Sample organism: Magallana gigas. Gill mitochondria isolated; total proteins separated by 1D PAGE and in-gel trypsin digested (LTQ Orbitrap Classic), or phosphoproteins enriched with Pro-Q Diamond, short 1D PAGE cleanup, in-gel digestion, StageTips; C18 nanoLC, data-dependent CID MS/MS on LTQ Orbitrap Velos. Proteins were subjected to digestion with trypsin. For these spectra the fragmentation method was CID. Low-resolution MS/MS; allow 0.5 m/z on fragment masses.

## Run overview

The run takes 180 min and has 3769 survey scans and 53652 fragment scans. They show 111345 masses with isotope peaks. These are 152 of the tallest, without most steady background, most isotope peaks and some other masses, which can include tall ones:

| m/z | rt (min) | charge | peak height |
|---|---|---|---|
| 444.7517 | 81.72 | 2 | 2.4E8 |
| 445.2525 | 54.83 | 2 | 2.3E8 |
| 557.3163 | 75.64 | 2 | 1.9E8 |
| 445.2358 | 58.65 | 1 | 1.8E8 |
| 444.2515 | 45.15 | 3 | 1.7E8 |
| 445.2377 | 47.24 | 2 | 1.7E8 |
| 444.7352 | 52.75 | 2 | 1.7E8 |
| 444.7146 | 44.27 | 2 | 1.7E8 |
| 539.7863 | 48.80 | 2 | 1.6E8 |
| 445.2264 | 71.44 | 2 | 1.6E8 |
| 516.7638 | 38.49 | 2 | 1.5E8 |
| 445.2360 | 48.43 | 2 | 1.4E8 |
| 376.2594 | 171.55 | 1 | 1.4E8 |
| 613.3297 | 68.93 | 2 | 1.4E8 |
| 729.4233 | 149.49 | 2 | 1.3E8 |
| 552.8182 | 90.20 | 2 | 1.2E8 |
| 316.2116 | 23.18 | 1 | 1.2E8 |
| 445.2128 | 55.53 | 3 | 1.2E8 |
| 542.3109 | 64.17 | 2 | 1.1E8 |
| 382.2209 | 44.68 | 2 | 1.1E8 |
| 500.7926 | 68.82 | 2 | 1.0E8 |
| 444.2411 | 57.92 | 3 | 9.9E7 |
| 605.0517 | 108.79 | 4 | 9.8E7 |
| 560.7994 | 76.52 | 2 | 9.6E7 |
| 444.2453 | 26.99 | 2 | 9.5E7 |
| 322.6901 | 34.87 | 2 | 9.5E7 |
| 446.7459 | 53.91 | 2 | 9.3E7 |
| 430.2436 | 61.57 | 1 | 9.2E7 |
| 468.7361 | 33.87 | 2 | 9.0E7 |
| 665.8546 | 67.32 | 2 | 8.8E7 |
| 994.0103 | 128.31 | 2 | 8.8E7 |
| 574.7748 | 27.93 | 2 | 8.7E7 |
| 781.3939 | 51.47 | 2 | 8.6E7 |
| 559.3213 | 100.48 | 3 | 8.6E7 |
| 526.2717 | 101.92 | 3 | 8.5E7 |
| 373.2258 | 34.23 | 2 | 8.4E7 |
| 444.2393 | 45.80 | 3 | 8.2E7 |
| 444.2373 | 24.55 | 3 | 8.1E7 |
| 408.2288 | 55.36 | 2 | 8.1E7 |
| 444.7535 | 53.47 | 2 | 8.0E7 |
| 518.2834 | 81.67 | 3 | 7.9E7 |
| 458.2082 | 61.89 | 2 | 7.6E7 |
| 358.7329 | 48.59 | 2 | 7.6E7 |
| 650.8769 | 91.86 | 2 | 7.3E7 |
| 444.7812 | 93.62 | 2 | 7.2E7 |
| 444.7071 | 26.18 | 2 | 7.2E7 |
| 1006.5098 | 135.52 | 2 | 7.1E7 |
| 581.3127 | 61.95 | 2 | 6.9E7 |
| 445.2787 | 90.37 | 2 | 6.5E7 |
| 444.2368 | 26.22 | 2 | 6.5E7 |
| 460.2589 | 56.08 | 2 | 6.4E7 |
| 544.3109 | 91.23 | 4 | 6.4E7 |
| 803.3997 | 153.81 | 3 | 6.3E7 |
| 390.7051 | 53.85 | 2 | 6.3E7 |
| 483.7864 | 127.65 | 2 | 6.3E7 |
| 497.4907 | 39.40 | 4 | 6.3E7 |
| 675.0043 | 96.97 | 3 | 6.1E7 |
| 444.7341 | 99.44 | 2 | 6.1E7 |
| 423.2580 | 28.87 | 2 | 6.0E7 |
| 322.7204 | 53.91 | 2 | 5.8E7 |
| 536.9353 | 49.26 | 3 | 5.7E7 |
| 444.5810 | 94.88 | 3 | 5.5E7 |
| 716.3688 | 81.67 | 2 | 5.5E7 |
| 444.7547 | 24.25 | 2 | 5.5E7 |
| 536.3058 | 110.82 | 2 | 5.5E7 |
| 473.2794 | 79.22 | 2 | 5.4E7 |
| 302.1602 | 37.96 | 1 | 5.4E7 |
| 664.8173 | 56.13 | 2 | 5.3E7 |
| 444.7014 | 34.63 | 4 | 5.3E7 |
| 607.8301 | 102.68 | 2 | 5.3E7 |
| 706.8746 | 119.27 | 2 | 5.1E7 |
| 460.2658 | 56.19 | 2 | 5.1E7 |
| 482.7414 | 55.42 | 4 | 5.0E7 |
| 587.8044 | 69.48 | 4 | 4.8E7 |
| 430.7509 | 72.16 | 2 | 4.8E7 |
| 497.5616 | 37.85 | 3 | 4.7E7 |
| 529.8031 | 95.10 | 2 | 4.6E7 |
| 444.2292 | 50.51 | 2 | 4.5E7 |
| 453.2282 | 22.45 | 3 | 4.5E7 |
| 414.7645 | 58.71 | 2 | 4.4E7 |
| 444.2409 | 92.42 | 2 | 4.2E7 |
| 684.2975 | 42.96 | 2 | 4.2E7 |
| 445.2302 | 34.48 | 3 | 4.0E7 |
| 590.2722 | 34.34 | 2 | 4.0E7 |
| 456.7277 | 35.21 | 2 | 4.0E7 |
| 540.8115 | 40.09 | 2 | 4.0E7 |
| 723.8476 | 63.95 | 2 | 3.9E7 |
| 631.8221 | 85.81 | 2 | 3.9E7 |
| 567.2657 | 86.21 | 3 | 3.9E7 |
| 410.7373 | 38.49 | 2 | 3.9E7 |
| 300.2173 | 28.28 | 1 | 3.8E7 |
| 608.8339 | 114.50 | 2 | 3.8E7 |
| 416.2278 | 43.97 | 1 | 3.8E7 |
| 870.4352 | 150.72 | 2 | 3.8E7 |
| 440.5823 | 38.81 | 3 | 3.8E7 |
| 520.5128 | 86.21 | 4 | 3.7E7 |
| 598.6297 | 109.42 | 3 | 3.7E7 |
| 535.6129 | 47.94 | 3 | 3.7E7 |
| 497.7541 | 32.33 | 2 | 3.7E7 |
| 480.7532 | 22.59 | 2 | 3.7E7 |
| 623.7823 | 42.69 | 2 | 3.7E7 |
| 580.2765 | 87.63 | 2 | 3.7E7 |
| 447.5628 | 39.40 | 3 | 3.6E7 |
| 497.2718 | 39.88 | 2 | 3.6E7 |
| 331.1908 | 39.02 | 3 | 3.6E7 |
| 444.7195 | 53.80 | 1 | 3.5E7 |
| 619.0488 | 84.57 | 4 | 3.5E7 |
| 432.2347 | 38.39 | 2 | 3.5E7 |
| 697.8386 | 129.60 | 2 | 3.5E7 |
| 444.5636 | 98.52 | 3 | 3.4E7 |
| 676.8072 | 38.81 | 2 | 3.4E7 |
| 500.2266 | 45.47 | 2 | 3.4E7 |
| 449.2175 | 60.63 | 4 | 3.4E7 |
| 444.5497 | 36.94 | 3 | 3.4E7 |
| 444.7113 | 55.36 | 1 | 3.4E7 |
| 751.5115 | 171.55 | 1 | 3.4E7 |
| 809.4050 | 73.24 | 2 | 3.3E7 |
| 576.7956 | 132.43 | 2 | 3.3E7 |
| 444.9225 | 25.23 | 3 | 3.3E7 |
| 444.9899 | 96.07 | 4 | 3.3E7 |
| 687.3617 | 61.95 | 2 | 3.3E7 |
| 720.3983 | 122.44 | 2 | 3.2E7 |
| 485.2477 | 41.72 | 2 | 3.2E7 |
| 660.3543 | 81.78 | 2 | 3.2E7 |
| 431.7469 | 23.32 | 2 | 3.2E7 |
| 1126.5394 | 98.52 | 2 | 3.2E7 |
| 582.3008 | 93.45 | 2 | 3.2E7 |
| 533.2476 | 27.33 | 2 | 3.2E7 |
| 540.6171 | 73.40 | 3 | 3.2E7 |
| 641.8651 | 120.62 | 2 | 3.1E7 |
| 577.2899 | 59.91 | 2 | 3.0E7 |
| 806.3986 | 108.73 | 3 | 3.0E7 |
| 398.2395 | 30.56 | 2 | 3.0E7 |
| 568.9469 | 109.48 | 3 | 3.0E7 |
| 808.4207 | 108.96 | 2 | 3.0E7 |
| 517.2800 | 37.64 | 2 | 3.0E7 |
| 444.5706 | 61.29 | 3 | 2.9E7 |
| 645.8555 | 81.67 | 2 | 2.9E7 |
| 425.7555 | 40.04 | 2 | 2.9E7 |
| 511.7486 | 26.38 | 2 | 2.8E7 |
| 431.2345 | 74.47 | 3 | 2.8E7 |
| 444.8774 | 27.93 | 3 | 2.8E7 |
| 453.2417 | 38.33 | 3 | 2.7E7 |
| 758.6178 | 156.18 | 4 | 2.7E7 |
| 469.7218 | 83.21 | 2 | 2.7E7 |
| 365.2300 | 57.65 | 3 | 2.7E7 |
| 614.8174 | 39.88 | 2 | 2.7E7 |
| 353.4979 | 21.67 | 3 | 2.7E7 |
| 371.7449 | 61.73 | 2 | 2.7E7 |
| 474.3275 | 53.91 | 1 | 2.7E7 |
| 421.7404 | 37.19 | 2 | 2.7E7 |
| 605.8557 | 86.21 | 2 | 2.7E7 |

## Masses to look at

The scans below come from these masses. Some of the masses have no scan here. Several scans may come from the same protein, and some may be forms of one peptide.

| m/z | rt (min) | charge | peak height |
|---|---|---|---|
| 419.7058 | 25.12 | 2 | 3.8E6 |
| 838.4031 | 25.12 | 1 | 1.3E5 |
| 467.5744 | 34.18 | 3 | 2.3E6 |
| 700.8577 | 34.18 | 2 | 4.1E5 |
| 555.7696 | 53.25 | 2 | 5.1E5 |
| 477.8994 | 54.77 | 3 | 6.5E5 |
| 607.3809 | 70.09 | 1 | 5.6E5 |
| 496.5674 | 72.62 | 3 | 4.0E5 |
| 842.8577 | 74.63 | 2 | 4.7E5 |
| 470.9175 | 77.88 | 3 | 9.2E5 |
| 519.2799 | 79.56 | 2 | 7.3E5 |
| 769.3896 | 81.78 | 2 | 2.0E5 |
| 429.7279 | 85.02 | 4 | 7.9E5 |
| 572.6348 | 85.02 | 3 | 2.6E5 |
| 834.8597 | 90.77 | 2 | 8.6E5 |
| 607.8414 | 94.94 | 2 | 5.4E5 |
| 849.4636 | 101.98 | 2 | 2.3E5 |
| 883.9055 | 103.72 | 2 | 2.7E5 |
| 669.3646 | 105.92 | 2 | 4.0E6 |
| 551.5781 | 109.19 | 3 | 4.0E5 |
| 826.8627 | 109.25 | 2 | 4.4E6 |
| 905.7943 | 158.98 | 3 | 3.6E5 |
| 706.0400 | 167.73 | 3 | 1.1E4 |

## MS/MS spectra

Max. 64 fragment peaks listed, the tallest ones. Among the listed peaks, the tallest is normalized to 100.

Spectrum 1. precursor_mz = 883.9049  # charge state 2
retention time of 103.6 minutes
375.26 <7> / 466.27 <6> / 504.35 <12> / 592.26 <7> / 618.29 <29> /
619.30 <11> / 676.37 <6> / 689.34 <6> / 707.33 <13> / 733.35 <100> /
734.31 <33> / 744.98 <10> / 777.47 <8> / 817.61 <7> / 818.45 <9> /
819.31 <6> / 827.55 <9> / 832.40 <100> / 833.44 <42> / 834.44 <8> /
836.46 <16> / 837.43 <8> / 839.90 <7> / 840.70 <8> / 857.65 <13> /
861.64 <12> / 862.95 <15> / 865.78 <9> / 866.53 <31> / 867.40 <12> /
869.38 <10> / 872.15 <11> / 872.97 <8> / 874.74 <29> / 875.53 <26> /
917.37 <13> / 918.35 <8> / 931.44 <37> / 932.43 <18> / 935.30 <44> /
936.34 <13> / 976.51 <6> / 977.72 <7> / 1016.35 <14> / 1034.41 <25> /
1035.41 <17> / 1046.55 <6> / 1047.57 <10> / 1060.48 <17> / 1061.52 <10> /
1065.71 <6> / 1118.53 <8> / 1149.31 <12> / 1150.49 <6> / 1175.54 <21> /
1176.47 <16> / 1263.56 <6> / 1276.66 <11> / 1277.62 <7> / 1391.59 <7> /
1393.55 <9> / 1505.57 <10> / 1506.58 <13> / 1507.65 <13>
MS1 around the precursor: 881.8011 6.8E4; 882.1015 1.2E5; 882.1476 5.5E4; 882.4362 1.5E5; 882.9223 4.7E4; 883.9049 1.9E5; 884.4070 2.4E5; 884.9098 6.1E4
Explained peaks:
375.26  y3
504.35  y4
618.29  y5
733.35  y6
832.40  y7
931.44  y8
466.27  y8^2
1060.48  y9
1175.54  y10
1276.66  y11
1391.59  y12
1506.58  y13
827.55  y14^2
592.26  b5
707.33  b6
935.30  b8
1034.41  b9
1263.56  b11
1505.57  b13
744.98  y13-H2O^2
689.34  b6-H2O
917.37  b8-H2O
1016.35  b9-H2O
874.74  precursor-H2O^2
619.30  y5 13C
734.31  y6 13C
833.44  y7 13C
918.35  b8-H2O 13C
932.43  y8 13C
936.34  b8 13C
1035.41  b9 13C
1061.52  y9 13C
1176.47  y10 13C
1277.62  y11 13C
1507.65  y13 13C
Sequences that fit:
1. LFDDTDEVVDNEISR (99%)
Protein: Translation initiation factor IF-3 (A0A8W8LDZ0, Magallana gigas)

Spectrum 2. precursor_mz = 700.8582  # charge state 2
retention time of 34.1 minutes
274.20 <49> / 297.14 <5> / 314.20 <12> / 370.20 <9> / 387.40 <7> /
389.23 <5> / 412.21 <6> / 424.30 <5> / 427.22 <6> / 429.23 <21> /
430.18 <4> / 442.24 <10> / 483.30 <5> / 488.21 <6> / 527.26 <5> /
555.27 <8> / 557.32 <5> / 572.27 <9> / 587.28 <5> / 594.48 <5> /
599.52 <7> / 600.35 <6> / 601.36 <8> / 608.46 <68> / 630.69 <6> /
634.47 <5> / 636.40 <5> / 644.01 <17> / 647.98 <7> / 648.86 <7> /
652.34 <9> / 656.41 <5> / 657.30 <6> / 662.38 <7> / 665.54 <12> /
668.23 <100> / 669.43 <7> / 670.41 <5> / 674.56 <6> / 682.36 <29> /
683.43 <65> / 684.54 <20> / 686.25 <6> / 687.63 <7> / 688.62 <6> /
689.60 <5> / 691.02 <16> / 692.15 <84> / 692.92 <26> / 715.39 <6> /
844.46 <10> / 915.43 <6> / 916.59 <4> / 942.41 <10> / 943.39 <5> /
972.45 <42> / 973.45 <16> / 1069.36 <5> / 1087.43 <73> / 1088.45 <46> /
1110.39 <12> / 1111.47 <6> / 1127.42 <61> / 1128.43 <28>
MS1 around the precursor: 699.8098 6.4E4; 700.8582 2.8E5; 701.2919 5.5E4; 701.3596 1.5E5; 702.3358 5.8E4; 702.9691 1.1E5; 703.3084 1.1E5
Explained peaks:
274.20  y2
389.23  y3
488.21  y4
587.28  y5
715.39  y6
844.46  y7
915.43  y8
972.45  y9
1087.43  y10
608.46  y11^2
644.01  y12^2
314.20  b3
429.23  b4
557.32  b6
686.25  b7
1127.42  b11
297.14  b3-NH3
412.21  b4-NH3
668.23  b7-H2O
692.15  precursor-H2O^2
430.18  b4 13C
916.59  y8 13C
973.45  y9 13C
1088.45  y10 13C
1128.43  b11 13C
Sequences that fit:
1. NAKN[Deamidated]GAEQVVDVR (99%)
Protein: Rhodanese domain-containing protein (A0A8W8I9F3, Magallana gigas)

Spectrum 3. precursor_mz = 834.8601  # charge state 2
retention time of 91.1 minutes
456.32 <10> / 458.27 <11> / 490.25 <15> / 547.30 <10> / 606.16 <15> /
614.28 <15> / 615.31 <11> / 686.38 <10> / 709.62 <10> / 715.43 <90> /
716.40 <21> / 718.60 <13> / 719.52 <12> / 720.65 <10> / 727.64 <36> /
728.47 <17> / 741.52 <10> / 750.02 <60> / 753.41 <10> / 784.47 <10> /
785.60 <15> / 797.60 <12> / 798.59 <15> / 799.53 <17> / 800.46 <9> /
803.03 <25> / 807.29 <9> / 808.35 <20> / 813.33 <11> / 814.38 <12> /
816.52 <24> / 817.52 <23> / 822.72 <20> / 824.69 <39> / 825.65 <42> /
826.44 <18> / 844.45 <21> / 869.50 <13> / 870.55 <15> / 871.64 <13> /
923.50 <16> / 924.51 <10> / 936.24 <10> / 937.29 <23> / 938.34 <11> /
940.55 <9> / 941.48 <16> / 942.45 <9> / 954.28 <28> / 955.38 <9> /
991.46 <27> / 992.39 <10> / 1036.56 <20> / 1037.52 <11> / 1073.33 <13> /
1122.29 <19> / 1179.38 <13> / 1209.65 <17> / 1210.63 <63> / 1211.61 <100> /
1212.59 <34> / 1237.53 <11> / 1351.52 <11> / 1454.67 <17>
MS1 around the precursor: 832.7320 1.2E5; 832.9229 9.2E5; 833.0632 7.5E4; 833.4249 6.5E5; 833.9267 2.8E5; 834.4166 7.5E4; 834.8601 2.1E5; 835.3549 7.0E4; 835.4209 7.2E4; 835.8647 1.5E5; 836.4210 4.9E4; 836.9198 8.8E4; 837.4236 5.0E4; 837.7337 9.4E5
Explained peaks:
490.25  y3
715.43  y5
844.45  y6
991.46  y7
1237.53  y9
1351.52  y10
750.02  y11^2
785.60  y12^2
547.30  b5
954.28  b8
1179.38  b10
807.29  b7-H2O
808.35  b7-NH3
937.29  b8-NH3
825.65  precursor-H2O^2
716.40  y5 13C
938.34  b8-NH3 13C
955.38  b8 13C
992.39  y7 13C
Sequences that fit:
1. VAFNDMM[Oxidation]EPQWER (95%)
Protein: MICOS complex subunit (A0A8W8L7J2, Magallana gigas)

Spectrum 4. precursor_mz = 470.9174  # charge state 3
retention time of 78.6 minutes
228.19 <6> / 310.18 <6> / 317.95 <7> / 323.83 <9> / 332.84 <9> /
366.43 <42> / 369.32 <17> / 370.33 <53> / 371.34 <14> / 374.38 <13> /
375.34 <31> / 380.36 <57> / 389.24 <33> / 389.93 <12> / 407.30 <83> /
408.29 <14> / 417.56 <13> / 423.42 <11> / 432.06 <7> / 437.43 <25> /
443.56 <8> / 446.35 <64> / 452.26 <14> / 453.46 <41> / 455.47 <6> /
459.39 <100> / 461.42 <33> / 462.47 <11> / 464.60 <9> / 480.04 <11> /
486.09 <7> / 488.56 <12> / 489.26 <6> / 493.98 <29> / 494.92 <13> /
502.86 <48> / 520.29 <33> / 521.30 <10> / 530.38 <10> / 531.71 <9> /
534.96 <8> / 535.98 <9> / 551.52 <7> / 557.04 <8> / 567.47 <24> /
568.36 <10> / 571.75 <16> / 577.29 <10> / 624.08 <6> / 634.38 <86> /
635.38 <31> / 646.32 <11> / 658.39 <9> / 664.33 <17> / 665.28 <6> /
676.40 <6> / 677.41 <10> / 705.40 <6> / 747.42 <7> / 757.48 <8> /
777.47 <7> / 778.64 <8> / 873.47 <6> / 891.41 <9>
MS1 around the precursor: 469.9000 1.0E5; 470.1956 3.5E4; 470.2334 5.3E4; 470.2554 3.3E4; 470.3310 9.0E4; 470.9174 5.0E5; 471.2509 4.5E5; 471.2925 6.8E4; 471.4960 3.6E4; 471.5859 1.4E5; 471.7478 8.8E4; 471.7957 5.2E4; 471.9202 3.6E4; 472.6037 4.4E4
Explained peaks:
407.30  y3
634.38  y5
317.95  y5^2
747.42  y6
374.38  y6^2
577.29  b6
664.33  b7
332.84  b7^2
777.47  b8
891.41  b9
502.86  b10^2
646.32  b7-H2O
323.83  b7-H2O^2
380.36  b8-H2O^2
493.98  b10-H2O^2
389.24  b8^2 or y3-H2O
437.43  b9-H2O^2 or y8-H2O^2
446.35  b9^2 or y8^2
520.29  y4 or b5
408.29  y3 13C
635.38  y5 13C
665.28  b7 13C
Sequences that fit:
1. N[Deamidated]GHIPGSLNIPYK (95%)
Protein: Rhodanese domain-containing protein (A0A8W8I9F3, Magallana gigas)

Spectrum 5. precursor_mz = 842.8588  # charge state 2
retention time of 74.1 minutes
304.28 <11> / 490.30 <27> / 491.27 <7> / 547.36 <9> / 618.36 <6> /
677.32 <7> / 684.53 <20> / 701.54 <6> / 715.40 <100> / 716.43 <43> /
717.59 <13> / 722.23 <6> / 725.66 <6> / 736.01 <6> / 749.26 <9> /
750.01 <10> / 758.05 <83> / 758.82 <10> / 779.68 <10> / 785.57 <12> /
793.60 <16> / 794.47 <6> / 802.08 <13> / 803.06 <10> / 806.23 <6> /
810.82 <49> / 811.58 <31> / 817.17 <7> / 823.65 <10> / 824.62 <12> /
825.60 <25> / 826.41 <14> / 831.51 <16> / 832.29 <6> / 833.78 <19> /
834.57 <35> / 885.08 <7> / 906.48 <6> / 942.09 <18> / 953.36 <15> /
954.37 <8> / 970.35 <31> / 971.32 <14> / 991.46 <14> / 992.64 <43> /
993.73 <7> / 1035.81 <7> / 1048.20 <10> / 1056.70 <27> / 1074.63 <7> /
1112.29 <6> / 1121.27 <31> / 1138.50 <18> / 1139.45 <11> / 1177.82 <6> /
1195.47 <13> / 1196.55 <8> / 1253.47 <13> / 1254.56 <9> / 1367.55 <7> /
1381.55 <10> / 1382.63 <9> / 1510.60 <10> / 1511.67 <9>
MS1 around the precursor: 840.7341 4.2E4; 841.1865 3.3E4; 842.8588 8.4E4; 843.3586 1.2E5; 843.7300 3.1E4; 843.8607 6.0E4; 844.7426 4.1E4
Compared with scan 3, this peptide measures about 16.00 Da heavier. Shared peaks include scan 3's b5, y3, y5 and y7. Shifted by that mass, divided by the ion's charge: that scan's b8 to 970.35, b10 to 1195.47, y9 to 1253.47, y10 to 1367.55, y11^2 to 758.05.
Explained peaks:
304.28  y2
490.30  y3
618.36  y4
715.40  y5
991.46  y7
1138.50  y8
1253.47  y9
1367.55  y10
684.53  y10^2
758.05  y11^2
793.60  y12^2
547.36  b5
970.35  b8
1195.47  b10
1381.55  b11
1510.60  b12
677.32  b6-NH3
953.36  b8-NH3
833.78  precursor-H2O^2
491.27  y3 13C
716.43  y5 13C
954.37  b8-NH3 13C
971.32  b8 13C
1139.45  y8 13C
1196.55  b10 13C
1254.56  y9 13C
1382.63  b11 13C
1511.67  b12 13C
Sequences that fit:
1. VAFNDM[Oxidation]M[Oxidation]EPQWER (99%)
Protein: MICOS complex subunit (A0A8W8L7J2, Magallana gigas)

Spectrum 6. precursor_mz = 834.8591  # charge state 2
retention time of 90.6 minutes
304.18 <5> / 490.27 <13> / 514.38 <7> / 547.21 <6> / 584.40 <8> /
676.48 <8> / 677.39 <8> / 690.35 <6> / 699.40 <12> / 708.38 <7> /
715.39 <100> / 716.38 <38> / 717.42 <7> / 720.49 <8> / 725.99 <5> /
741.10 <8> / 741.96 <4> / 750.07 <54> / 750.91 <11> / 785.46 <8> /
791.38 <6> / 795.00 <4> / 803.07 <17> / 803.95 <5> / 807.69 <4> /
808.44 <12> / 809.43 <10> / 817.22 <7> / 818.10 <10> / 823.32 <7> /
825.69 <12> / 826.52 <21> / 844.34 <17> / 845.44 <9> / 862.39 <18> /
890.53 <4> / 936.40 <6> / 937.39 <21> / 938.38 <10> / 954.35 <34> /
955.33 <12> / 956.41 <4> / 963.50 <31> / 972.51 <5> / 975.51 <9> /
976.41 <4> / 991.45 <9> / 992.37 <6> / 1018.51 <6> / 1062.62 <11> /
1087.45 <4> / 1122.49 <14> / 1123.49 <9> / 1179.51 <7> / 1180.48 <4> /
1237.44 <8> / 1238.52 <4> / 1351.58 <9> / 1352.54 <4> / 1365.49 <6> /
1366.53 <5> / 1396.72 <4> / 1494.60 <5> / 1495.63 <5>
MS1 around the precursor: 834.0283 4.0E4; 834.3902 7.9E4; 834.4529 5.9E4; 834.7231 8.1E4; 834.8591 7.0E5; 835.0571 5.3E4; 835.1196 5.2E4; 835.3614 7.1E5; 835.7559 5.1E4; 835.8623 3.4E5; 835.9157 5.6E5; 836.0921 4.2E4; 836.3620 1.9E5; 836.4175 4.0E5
Same precursor as scan 3. A modification may sit on another residue here, which would move the fragments between the two sites. The peaks in common include scan 3's b10, y3, y5, y6, y9, y10, y11^2 and y12^2.
Explained peaks:
304.18  y2
490.27  y3
715.39  y5
844.34  y6
975.51  y7
1122.49  y8
1237.44  y9
1351.58  y10
676.48  y10^2
750.07  y11^2
785.46  y12^2
547.21  b5
954.35  b8
1179.51  b10
1365.49  b11
1494.60  b12
936.40  b8-H2O
937.39  b8-NH3
825.69  precursor-H2O^2
716.38  y5 13C
845.44  y6 13C
938.38  b8-NH3 13C
955.33  b8 13C
976.41  y7 13C
1123.49  y8 13C
1180.48  b10 13C
1238.52  y9 13C
1352.54  y10 13C
1366.53  b11 13C
1495.63  b12 13C
Sequences that fit:
1. VAFNDM[Oxidation]MEPQWER (65%)
2. VAFNDMM[Oxidation]EPQWER (35%)
Protein: MICOS complex subunit (A0A8W8L7J2, Magallana gigas)

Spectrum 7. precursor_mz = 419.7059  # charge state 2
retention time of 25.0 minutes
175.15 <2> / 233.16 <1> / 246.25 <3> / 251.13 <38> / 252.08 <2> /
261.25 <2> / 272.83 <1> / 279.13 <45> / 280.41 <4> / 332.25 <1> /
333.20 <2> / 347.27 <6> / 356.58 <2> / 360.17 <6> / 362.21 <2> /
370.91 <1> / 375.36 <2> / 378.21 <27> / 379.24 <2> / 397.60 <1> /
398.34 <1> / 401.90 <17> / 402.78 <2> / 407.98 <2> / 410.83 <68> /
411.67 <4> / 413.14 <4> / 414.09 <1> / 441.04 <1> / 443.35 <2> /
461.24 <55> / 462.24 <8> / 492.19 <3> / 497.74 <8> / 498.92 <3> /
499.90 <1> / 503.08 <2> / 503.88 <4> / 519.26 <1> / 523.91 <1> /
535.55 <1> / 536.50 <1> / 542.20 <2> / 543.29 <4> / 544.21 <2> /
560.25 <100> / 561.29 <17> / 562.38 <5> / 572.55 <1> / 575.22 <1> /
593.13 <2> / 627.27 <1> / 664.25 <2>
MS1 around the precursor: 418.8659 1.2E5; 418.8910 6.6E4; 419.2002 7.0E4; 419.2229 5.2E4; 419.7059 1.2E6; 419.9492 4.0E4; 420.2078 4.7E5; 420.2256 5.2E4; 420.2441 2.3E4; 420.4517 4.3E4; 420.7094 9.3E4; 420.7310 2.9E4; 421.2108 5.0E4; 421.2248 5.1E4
Explained peaks:
175.15  y1
246.25  y2
347.27  y3
461.24  y4
560.25  y5
362.21  y6^2
279.13  b2
378.21  b3
492.19  b4
593.13  b5
664.25  b6
542.20  y5-H2O
543.29  y5-NH3
360.17  b3-H2O
251.13  a2
410.83  precursor-H2O^2
379.24  b3 13C
462.24  y4 13C
544.21  y5-NH3 13C
561.29  y5 13C
Sequences that fit:
1. DYVNTAR (99%)
Protein: MICOS complex subunit (A0A8W8L7J2, Magallana gigas)

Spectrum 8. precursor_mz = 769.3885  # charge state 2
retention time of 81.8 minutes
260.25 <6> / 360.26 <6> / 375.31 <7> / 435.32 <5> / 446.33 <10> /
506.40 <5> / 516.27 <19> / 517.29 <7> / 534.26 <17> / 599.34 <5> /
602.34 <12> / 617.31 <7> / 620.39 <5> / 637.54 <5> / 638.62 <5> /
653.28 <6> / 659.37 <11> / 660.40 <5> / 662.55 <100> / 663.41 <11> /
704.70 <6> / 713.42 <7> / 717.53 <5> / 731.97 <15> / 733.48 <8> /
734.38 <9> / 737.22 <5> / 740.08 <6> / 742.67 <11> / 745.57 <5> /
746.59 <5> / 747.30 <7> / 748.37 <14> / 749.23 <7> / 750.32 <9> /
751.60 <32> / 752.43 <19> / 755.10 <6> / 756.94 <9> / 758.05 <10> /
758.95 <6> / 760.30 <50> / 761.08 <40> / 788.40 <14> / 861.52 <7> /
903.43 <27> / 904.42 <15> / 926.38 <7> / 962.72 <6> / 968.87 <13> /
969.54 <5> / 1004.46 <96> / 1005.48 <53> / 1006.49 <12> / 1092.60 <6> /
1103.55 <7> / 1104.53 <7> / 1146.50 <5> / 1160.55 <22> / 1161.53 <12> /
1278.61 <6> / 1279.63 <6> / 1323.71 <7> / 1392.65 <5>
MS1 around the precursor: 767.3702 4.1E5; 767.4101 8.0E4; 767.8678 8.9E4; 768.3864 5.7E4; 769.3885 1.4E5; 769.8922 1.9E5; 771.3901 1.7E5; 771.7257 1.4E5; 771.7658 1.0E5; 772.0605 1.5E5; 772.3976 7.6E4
Explained peaks:
260.25  y2
375.31  y3
446.33  y4
659.37  y6
788.40  y7
903.43  y8
1004.46  y9
1103.55  y10
1160.55  y11
1323.71  y12
662.55  y12^2
435.32  b4
534.26  b5
750.32  b7
1092.60  b10
1278.61  b12
360.26  b3-H2O
516.27  b5-H2O
617.31  b6-H2O
861.52  b8-H2O
1146.50  b11-NH3
506.40  a5
760.30  precursor-H2O^2
660.40  y6 13C
904.42  y8 13C
1005.48  y9 13C
1161.53  y11 13C
1279.63  b12 13C
Sequences that fit:
1. LTYGVTDENVADLK (99%)
Protein: Large ribosomal subunit protein uL3m (A0A8W8JX40, Magallana gigas)

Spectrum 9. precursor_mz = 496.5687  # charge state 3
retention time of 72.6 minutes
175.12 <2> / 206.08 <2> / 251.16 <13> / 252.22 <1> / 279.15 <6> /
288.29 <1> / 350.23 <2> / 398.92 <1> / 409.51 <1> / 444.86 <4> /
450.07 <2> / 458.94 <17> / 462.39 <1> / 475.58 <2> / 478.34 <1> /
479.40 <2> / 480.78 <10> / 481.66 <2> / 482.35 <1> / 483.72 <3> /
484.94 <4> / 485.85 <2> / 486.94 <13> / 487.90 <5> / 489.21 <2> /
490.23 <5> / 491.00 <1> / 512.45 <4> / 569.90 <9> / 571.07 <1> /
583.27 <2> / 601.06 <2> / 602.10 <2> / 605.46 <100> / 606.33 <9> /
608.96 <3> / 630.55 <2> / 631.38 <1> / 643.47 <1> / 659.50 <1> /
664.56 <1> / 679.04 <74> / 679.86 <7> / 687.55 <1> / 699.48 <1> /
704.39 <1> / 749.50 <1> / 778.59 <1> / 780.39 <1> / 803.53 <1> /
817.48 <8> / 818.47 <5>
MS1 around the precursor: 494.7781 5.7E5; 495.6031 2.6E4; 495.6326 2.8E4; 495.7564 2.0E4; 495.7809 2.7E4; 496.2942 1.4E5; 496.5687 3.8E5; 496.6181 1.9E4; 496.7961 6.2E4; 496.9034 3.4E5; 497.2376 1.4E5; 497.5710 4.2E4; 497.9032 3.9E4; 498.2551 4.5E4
Explained peaks:
569.90  y10^2
605.46  y11^2
679.04  y12^2
279.15  b2
251.16  a2
Sequences that fit:
1. MFAPEEISAMAYK (98%)
Protein: 78 kDa glucose-regulated protein (CGI_10011272, K1QZE9, Magallana gigas)

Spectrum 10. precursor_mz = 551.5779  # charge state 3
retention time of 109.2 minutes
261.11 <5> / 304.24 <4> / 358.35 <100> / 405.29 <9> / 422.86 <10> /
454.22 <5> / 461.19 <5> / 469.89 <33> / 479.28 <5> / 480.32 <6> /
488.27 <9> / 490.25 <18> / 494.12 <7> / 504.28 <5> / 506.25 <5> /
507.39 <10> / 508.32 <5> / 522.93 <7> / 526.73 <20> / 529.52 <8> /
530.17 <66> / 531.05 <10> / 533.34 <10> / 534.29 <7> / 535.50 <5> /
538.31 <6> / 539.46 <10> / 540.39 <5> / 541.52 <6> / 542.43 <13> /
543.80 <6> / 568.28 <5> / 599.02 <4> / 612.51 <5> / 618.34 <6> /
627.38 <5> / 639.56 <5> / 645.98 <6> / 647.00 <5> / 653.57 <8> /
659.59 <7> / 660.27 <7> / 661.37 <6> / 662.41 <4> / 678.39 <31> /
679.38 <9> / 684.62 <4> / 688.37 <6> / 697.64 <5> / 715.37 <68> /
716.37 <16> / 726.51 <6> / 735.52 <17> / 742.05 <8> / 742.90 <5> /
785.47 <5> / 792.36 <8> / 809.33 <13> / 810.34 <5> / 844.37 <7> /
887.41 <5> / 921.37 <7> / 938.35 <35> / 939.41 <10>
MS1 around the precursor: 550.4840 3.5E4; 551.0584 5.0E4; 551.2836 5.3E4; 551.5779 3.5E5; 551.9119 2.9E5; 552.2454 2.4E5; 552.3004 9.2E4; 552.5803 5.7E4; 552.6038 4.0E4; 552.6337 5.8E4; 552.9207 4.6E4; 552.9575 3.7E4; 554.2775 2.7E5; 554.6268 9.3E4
Relative to scan 3, this peptide measures about 15.99 Da lighter. Recurring here: scan 3's y3, y5 and y6. Moved by the same mass, divided by the ion's charge: that scan's b8 to 938.35, y11^2 to 742.05.
Explained peaks:
304.24  y2
490.25  y3
618.34  y4
715.37  y5
358.35  y5^2
844.37  y6
422.86  y6^2
488.27  y7^2
742.05  y11^2
678.39  b6
809.33  b7
405.29  b7^2
938.35  b8
469.89  b8^2
530.17  b5-NH3
531.05  b5-NH3 13C
679.38  b6 13C
716.37  y5 13C
810.34  b7 13C
939.41  b8 13C
Sequences that fit:
1. VAFNDMMEPQWER (99%)
Protein: MICOS complex subunit (A0A8W8L7J2, Magallana gigas)

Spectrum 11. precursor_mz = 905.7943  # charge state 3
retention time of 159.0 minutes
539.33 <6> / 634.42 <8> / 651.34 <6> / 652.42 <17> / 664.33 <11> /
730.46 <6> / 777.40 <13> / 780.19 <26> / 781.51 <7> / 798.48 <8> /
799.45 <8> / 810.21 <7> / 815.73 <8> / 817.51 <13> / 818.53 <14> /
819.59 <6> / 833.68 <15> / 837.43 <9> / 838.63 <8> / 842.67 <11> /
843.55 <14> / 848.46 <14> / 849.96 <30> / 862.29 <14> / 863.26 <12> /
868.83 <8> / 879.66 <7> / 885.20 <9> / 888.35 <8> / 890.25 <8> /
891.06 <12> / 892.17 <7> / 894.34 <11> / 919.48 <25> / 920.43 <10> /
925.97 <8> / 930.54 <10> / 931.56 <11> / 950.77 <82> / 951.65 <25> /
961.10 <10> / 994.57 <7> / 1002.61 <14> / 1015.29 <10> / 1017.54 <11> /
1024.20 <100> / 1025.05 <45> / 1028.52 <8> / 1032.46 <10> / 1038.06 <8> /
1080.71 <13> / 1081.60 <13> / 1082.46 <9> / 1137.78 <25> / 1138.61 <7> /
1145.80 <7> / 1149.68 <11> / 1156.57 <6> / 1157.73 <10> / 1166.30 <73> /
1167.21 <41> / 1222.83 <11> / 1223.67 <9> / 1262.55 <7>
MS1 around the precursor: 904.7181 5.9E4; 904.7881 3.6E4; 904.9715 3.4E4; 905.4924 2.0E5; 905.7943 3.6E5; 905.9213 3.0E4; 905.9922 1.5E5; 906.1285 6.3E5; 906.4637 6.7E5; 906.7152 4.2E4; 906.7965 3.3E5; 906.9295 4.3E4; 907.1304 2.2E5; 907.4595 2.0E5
Explained peaks:
664.33  y5
777.40  y6
848.46  y7
919.48  y8
1032.46  y9
1145.80  y10
780.19  y13^2
837.43  y14^2
950.77  y16^2
1024.20  y17^2
1080.71  y18^2
1137.78  y19^2
1166.30  y20^2
1222.83  y21^2
842.67  b15^2
539.33  b6-NH3
651.34  b7-H2O
652.42  b7-NH3
798.48  b8-H2O
799.45  b8-NH3
961.10  b18-H2O^2
920.43  y8 13C
Sequences that fit:
1. IGTIGNLFPEDFHELLAAIEEVC[Carbamidomethyl]K (99%)
Protein: Alanine--glyoxylate aminotransferase (CGI_10019442, K1QSZ4, Magallana gigas)

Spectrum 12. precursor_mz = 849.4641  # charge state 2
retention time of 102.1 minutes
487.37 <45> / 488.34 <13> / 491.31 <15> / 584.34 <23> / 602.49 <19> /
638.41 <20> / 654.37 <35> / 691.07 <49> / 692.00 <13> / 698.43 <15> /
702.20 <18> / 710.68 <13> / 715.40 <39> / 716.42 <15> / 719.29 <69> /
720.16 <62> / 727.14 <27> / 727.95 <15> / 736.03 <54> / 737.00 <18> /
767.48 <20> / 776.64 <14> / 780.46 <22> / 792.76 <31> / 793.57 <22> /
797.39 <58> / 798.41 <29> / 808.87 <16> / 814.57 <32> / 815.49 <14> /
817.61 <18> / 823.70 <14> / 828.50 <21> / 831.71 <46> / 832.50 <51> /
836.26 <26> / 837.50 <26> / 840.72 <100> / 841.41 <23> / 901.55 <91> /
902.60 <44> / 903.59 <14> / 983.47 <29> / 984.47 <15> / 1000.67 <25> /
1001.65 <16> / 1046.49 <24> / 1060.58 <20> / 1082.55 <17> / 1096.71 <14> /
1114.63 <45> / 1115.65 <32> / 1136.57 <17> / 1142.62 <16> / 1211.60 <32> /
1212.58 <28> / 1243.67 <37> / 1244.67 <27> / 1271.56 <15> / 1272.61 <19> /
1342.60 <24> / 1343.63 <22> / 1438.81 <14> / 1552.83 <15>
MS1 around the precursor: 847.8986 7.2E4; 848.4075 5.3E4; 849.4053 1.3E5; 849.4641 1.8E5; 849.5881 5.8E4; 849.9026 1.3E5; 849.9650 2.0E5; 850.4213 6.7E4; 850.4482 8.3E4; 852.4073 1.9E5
Explained peaks:
487.37  y5
602.49  y6
715.40  y7
814.57  y8
901.55  y9
1000.67  y10
1114.63  y11
1243.67  y12
691.07  y13^2
719.29  y14^2
797.39  b7
983.47  b9
1211.60  b11
1438.81  b14
776.64  b15^2
780.46  b7-NH3
584.34  b5 or y6-H2O
698.43  y7-NH3 or b6
1096.71  b10 or y11-H2O
840.72  precursor-H2O^2
488.34  y5 13C
716.42  y7 13C
798.41  b7 13C
815.49  y8 13C
902.60  y9 13C
984.47  b9 13C
1001.65  y10 13C
1115.65  y11 13C
1212.58  b11 13C
1244.67  y12 13C
Sequences that fit:
1. LFGHENVSVLDGGLIK (99%)
Protein: Rhodanese domain-containing protein (A0A8W8I9F3, Magallana gigas)

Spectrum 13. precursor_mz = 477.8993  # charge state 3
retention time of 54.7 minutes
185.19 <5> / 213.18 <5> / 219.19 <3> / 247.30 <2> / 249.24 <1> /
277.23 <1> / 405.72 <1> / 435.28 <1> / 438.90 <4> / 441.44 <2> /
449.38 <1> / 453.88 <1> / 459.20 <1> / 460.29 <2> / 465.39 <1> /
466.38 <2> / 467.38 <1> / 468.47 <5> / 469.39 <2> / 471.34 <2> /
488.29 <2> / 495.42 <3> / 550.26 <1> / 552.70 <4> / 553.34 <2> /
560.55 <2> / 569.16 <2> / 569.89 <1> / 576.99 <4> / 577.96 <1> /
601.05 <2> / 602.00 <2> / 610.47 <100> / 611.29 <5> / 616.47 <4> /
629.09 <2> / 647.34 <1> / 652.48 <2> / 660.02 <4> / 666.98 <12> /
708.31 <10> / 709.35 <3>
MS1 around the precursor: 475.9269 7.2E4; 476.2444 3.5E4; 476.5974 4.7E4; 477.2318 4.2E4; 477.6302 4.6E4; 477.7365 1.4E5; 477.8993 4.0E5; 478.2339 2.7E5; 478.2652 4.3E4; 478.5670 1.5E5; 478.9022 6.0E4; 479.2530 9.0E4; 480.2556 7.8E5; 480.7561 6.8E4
Explained peaks:
438.90  y7^2
495.42  y8^2
552.70  y9^2
610.47  y10^2
666.98  y11^2
213.18  b2
185.19  a2
Sequences that fit:
1. VLDDISQGHYER (99%)
Protein: ATP-binding cassette sub-family D member 3 (CGI_10003984, K1Q8P4, Magallana gigas)

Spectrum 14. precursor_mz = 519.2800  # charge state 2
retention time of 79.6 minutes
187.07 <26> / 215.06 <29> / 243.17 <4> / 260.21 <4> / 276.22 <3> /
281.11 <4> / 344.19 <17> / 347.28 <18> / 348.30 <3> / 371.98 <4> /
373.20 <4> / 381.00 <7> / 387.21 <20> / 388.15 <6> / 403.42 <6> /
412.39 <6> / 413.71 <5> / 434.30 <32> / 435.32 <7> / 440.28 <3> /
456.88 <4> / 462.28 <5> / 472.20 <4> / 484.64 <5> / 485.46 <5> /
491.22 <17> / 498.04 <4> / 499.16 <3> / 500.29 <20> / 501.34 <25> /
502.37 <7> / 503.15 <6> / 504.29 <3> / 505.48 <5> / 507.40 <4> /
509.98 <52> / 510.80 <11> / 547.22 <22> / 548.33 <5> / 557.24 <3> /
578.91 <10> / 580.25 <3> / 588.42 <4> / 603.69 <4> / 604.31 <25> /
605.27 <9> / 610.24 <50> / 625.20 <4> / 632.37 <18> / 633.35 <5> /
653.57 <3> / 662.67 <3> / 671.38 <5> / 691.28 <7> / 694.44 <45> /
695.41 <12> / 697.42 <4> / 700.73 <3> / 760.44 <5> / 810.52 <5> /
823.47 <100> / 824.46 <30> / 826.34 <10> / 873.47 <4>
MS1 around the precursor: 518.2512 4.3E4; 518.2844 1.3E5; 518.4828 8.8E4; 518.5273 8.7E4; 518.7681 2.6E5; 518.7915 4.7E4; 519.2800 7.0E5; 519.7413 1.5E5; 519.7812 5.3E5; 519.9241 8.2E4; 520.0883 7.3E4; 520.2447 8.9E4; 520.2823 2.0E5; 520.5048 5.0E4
Explained peaks:
347.28  y3
434.30  y4
547.22  y5
694.44  y6
823.47  y7
215.06  b2
344.19  b3
491.22  b4
604.31  b5
691.28  b6
873.47  b8-H2O
187.07  a2
509.98  precursor-H2O^2
435.32  y4 13C
548.33  y5 13C
605.27  b5 13C
695.41  y6 13C
824.46  y7 13C
Sequences that fit:
1. DVEFISTVK (99%)
Protein: Alanine--glyoxylate aminotransferase (CGI_10019442, K1QSZ4, Magallana gigas)

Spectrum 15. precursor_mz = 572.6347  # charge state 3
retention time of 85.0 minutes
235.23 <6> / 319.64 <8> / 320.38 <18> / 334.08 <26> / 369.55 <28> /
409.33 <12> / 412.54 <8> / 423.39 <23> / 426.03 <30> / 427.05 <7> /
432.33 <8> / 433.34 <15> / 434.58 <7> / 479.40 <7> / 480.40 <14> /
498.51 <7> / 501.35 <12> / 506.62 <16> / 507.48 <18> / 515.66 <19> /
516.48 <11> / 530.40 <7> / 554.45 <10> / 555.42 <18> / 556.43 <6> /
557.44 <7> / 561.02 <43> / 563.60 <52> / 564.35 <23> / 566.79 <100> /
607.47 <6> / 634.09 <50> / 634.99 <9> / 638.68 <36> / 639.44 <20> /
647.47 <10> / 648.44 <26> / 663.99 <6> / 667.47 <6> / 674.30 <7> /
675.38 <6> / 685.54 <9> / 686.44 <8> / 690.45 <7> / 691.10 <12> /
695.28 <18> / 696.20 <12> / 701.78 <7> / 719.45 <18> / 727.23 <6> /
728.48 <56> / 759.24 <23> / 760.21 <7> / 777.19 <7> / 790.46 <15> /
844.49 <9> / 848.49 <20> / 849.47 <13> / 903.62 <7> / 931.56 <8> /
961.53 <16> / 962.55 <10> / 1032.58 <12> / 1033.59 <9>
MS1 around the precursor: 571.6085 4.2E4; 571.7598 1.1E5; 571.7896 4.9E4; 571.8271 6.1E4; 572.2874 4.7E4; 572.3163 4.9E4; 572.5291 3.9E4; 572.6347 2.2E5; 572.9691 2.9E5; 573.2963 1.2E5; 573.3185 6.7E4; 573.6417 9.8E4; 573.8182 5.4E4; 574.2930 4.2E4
Explained peaks:
423.39  y3
685.54  y5
848.49  y6
961.53  y7
1032.58  y8
634.09  y10^2
690.45  y11^2
759.24  y12^2
506.62  y12^3
647.47  b11^2
433.34  b4-NH3
507.48  b9-H2O^2
638.68  b11-H2O^2
432.33  b4-H2O or b11^3
566.79  precursor-H2O^3
849.47  y6 13C
962.55  y7 13C
1033.59  y8 13C
Sequences that fit:
1. QAHIPHALYFDLYK (99%)
Protein: Rhodanese domain-containing protein (A0A8W8I9F3, Magallana gigas)

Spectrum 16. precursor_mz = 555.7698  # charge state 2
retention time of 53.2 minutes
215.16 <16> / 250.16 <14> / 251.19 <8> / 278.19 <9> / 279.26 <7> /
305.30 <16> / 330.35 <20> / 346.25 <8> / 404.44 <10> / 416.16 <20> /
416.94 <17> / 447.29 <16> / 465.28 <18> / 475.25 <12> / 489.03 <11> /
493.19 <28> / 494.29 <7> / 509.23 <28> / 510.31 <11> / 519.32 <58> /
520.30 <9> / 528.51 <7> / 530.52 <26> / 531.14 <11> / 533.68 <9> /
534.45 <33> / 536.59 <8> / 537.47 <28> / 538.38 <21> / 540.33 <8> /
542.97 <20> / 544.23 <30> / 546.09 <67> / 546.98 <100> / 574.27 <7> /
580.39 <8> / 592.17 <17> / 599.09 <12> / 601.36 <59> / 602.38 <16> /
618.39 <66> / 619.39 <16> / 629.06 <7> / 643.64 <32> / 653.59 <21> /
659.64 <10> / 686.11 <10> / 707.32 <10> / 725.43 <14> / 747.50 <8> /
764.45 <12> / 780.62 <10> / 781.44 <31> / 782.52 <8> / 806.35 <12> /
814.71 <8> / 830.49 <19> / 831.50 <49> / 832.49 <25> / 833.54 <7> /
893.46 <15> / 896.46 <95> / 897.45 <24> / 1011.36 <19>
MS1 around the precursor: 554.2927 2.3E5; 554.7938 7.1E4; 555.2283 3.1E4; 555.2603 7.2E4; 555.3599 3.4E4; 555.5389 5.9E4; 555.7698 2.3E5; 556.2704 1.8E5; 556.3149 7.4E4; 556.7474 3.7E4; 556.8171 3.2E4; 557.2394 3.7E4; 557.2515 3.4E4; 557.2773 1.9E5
Explained peaks:
305.30  y3
519.32  y5
618.39  y6
781.44  y7
896.46  y8
1011.36  y9
215.16  b2
493.19  b4
592.17  b5
707.32  b6
806.35  b7
893.46  b8
601.36  y6-NH3
764.45  y7-NH3
475.25  b4-H2O
574.27  b5-H2O
465.28  a4
546.98  precursor-H2O^2
494.29  b4 13C
520.30  y5 13C
602.38  y6-NH3 13C
619.39  y6 13C
782.52  y7 13C
897.45  y8 13C
Sequences that fit:
1. VDDYVDVSAK (99%)
Protein: Large ribosomal subunit protein uL3m (A0A8W8JX40, Magallana gigas)

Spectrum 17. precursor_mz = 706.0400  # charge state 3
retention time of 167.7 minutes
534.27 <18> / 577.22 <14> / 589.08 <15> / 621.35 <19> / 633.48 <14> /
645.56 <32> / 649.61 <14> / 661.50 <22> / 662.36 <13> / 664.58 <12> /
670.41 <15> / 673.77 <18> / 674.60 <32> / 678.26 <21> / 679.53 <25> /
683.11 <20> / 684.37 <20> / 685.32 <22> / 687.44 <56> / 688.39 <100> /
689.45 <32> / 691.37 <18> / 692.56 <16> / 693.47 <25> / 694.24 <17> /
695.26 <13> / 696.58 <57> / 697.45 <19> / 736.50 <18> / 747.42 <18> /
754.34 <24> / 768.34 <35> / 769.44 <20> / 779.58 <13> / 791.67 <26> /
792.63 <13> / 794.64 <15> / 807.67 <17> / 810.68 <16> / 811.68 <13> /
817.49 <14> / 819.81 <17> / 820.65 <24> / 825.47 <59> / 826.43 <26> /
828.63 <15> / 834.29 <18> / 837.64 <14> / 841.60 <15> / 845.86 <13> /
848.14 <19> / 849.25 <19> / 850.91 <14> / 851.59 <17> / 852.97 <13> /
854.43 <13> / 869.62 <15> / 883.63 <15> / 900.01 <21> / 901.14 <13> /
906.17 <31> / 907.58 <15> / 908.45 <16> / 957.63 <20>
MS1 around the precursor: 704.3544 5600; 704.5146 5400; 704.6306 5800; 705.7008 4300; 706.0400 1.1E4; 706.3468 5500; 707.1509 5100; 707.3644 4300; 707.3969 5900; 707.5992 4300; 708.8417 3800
Explained peaks:
534.27  y4
621.35  y5
768.34  y6
825.47  y7
693.47  y13^2
837.64  y17^2
589.08  b13^2
645.56  b14^2
906.17  b19^2
769.44  y6 13C
826.43  y7 13C
Sequences that fit:
1. ITIIGGSSFATAGIGFSMVER selected as M+2 (80%)
Protein: MICOS complex subunit (A0A8W8L7J2, Magallana gigas), if the peptide is right

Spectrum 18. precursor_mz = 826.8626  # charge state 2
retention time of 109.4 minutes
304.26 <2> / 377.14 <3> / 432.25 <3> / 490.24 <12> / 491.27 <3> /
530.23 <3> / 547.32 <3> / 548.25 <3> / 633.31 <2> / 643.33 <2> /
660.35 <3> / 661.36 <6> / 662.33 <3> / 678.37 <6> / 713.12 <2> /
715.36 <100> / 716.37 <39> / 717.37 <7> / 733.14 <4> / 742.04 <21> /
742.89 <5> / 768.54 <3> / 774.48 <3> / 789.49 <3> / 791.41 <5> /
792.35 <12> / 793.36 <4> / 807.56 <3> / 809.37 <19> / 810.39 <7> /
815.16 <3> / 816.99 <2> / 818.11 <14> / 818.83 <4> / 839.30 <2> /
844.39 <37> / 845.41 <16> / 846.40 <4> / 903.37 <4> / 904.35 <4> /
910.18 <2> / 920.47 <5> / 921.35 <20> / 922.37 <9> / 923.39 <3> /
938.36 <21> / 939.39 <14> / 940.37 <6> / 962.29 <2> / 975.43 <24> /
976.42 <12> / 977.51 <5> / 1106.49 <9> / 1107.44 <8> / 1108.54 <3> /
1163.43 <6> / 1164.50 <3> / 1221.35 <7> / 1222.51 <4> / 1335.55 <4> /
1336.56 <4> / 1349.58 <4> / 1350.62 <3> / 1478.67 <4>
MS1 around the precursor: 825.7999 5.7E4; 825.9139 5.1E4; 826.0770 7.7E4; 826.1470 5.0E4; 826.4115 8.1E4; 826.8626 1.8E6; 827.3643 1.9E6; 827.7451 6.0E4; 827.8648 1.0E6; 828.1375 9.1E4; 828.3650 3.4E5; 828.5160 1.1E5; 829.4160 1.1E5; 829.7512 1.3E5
The same neutral mass as scan 10, at another charge and at about the same time. Shared peaks include scan 10's b6, b7, b8, y2, y3, y5, y6 and y11^2.
Explained peaks:
304.26  y2
490.24  y3
715.36  y5
844.39  y6
975.43  y7
1106.49  y8
1335.55  y10
742.04  y11^2
432.25  b4
547.32  b5
678.37  b6
809.37  b7
938.36  b8
1163.43  b10
1349.58  b11
1478.67  b12
530.23  b5-NH3
660.35  b6-H2O
661.36  b6-NH3
791.41  b7-H2O
792.35  b7-NH3
920.47  b8-H2O
921.35  b8-NH3
818.11  precursor-H2O^2
491.27  y3 13C
716.37  y5 13C
793.36  b7-NH3 13C
810.39  b7 13C
845.41  y6 13C
922.37  b8-NH3 13C
939.39  b8 13C
976.42  y7 13C
1107.44  y8 13C
1164.50  b10 13C
1336.56  y10 13C
1350.62  b11 13C
Sequences that fit:
1. VAFNDMMEPQWER (99%)
Protein: MICOS complex subunit (A0A8W8L7J2, Magallana gigas)

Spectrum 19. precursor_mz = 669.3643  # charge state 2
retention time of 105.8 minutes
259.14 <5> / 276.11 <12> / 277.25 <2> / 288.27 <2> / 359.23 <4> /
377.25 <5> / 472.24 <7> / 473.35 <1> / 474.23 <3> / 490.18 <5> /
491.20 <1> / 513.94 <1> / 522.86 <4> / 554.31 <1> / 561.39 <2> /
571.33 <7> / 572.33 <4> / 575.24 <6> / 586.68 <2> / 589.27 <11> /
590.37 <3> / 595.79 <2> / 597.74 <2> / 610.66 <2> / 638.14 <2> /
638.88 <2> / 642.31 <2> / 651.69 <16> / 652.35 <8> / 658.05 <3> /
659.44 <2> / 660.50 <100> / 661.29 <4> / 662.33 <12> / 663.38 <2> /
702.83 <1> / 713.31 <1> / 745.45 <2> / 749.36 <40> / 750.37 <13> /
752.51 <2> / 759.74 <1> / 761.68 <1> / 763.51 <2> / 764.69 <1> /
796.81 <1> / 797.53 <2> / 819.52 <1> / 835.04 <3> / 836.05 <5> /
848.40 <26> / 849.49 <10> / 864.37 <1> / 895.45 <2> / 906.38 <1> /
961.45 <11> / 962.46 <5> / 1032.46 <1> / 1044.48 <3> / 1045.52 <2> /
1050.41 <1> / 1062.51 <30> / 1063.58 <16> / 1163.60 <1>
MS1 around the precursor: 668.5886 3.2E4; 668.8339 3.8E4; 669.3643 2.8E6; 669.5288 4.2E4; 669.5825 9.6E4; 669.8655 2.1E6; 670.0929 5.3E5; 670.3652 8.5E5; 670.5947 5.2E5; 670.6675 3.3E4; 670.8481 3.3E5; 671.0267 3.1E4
Explained peaks:
288.27  y2
474.23  y3
575.24  y4
662.33  y5
749.36  y6
848.40  y7
961.45  y8
1062.51  y9
276.11  b2
377.25  b3
490.18  b4
589.27  b5
1163.60  b10
1044.48  y9-H2O
522.86  y9-H2O^2
259.14  b2-NH3
359.23  b3-H2O
472.24  b4-H2O
571.33  b5-H2O
745.45  b7-H2O
660.50  precursor-H2O^2
473.35  b4-H2O 13C
491.20  b4 13C
590.37  b5 13C
663.38  y5 13C
750.37  y6 13C
849.49  y7 13C
962.46  y8 13C
1063.58  y9 13C
Sequences that fit:
1. FQTLVSSTWLR (99%)
Protein: Rhodanese domain-containing protein (A0A8W8I9F3, Magallana gigas)

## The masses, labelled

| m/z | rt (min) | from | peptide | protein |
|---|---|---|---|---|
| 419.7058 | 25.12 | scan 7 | DYVNTAR | MICOS complex subunit (A0A8W8L7J2) |
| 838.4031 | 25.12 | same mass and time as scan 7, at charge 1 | DYVNTAR | MICOS complex subunit (A0A8W8L7J2) |
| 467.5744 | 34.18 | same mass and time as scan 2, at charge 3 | NAKN[Deamidated]GAEQVVDVR | Rhodanese domain-containing protein (A0A8W8I9F3) |
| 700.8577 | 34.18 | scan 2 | NAKN[Deamidated]GAEQVVDVR | Rhodanese domain-containing protein (A0A8W8I9F3) |
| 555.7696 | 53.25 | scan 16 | VDDYVDVSAK | Large ribosomal subunit protein uL3m (A0A8W8JX40) |
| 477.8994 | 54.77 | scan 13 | VLDDISQGHYER | ATP-binding cassette sub-family D member 3 (K1Q8P4) |
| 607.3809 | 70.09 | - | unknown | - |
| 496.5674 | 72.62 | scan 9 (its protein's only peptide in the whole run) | MFAPEEISAMAYK | 78 kDa glucose-regulated protein (K1QZE9) (rests on one peptide) |
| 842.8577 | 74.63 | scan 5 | VAFNDM[Oxidation]M[Oxidation]EPQWER | MICOS complex subunit (A0A8W8L7J2) |
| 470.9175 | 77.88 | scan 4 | N[Deamidated]GHIPGSLNIPYK | Rhodanese domain-containing protein (A0A8W8I9F3) |
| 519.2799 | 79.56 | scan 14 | DVEFISTVK | Alanine--glyoxylate aminotransferase (K1QSZ4) |
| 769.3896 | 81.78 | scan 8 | LTYGVTDENVADLK | Large ribosomal subunit protein uL3m (A0A8W8JX40) |
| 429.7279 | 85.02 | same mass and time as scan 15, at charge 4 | QAHIPHALYFDLYK | Rhodanese domain-containing protein (A0A8W8I9F3) |
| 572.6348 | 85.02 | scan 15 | QAHIPHALYFDLYK | Rhodanese domain-containing protein (A0A8W8I9F3) |
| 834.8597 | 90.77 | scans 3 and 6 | VAFNDMM[Oxidation]EPQWER | MICOS complex subunit (A0A8W8L7J2) |
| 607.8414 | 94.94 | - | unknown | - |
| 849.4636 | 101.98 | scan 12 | LFGHENVSVLDGGLIK | Rhodanese domain-containing protein (A0A8W8I9F3) |
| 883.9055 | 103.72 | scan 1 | LFDDTDEVVDNEISR | Translation initiation factor IF-3 (A0A8W8LDZ0) |
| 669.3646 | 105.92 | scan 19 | FQTLVSSTWLR | Rhodanese domain-containing protein (A0A8W8I9F3) |
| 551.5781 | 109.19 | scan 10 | VAFNDMMEPQWER | MICOS complex subunit (A0A8W8L7J2) |
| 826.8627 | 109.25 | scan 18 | VAFNDMMEPQWER | MICOS complex subunit (A0A8W8L7J2) |
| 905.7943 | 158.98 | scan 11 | IGTIGNLFPEDFHELLAAIEEVC[Carbamidomethyl]K | Alanine--glyoxylate aminotransferase (K1QSZ4) |
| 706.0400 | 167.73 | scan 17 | ITIIGGSSFATAGIGFSMVER selected as M+2 (uncertain) | MICOS complex subunit (A0A8W8L7J2), if the peptide is right |

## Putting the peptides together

- Scans 2, 4, 12, 15 and 19: 5 peptides of Rhodanese domain-containing protein (A0A8W8I9F3, Magallana gigas). These scans cover residues 25-35, 68-81, 134-149, 188-200 and 222-234 of its 297 residues.
- Scans 3, 5, 6, 7, 10 and 18: 2 peptides of MICOS complex subunit (A0A8W8L7J2, Magallana gigas). These scans cover residues 75-94 of its 194 residues. Scan 17 may belong here too.
- Scans 8 and 16: 2 peptides of Large ribosomal subunit protein uL3m (A0A8W8JX40, Magallana gigas). These scans cover residues 54-67 and 228-237 of its 380 residues.
- Scans 11 and 14: 2 peptides of Alanine--glyoxylate aminotransferase (CGI_10019442, K1QSZ4, Magallana gigas). These scans cover residues 70-78 and 381-404 of its 413 residues.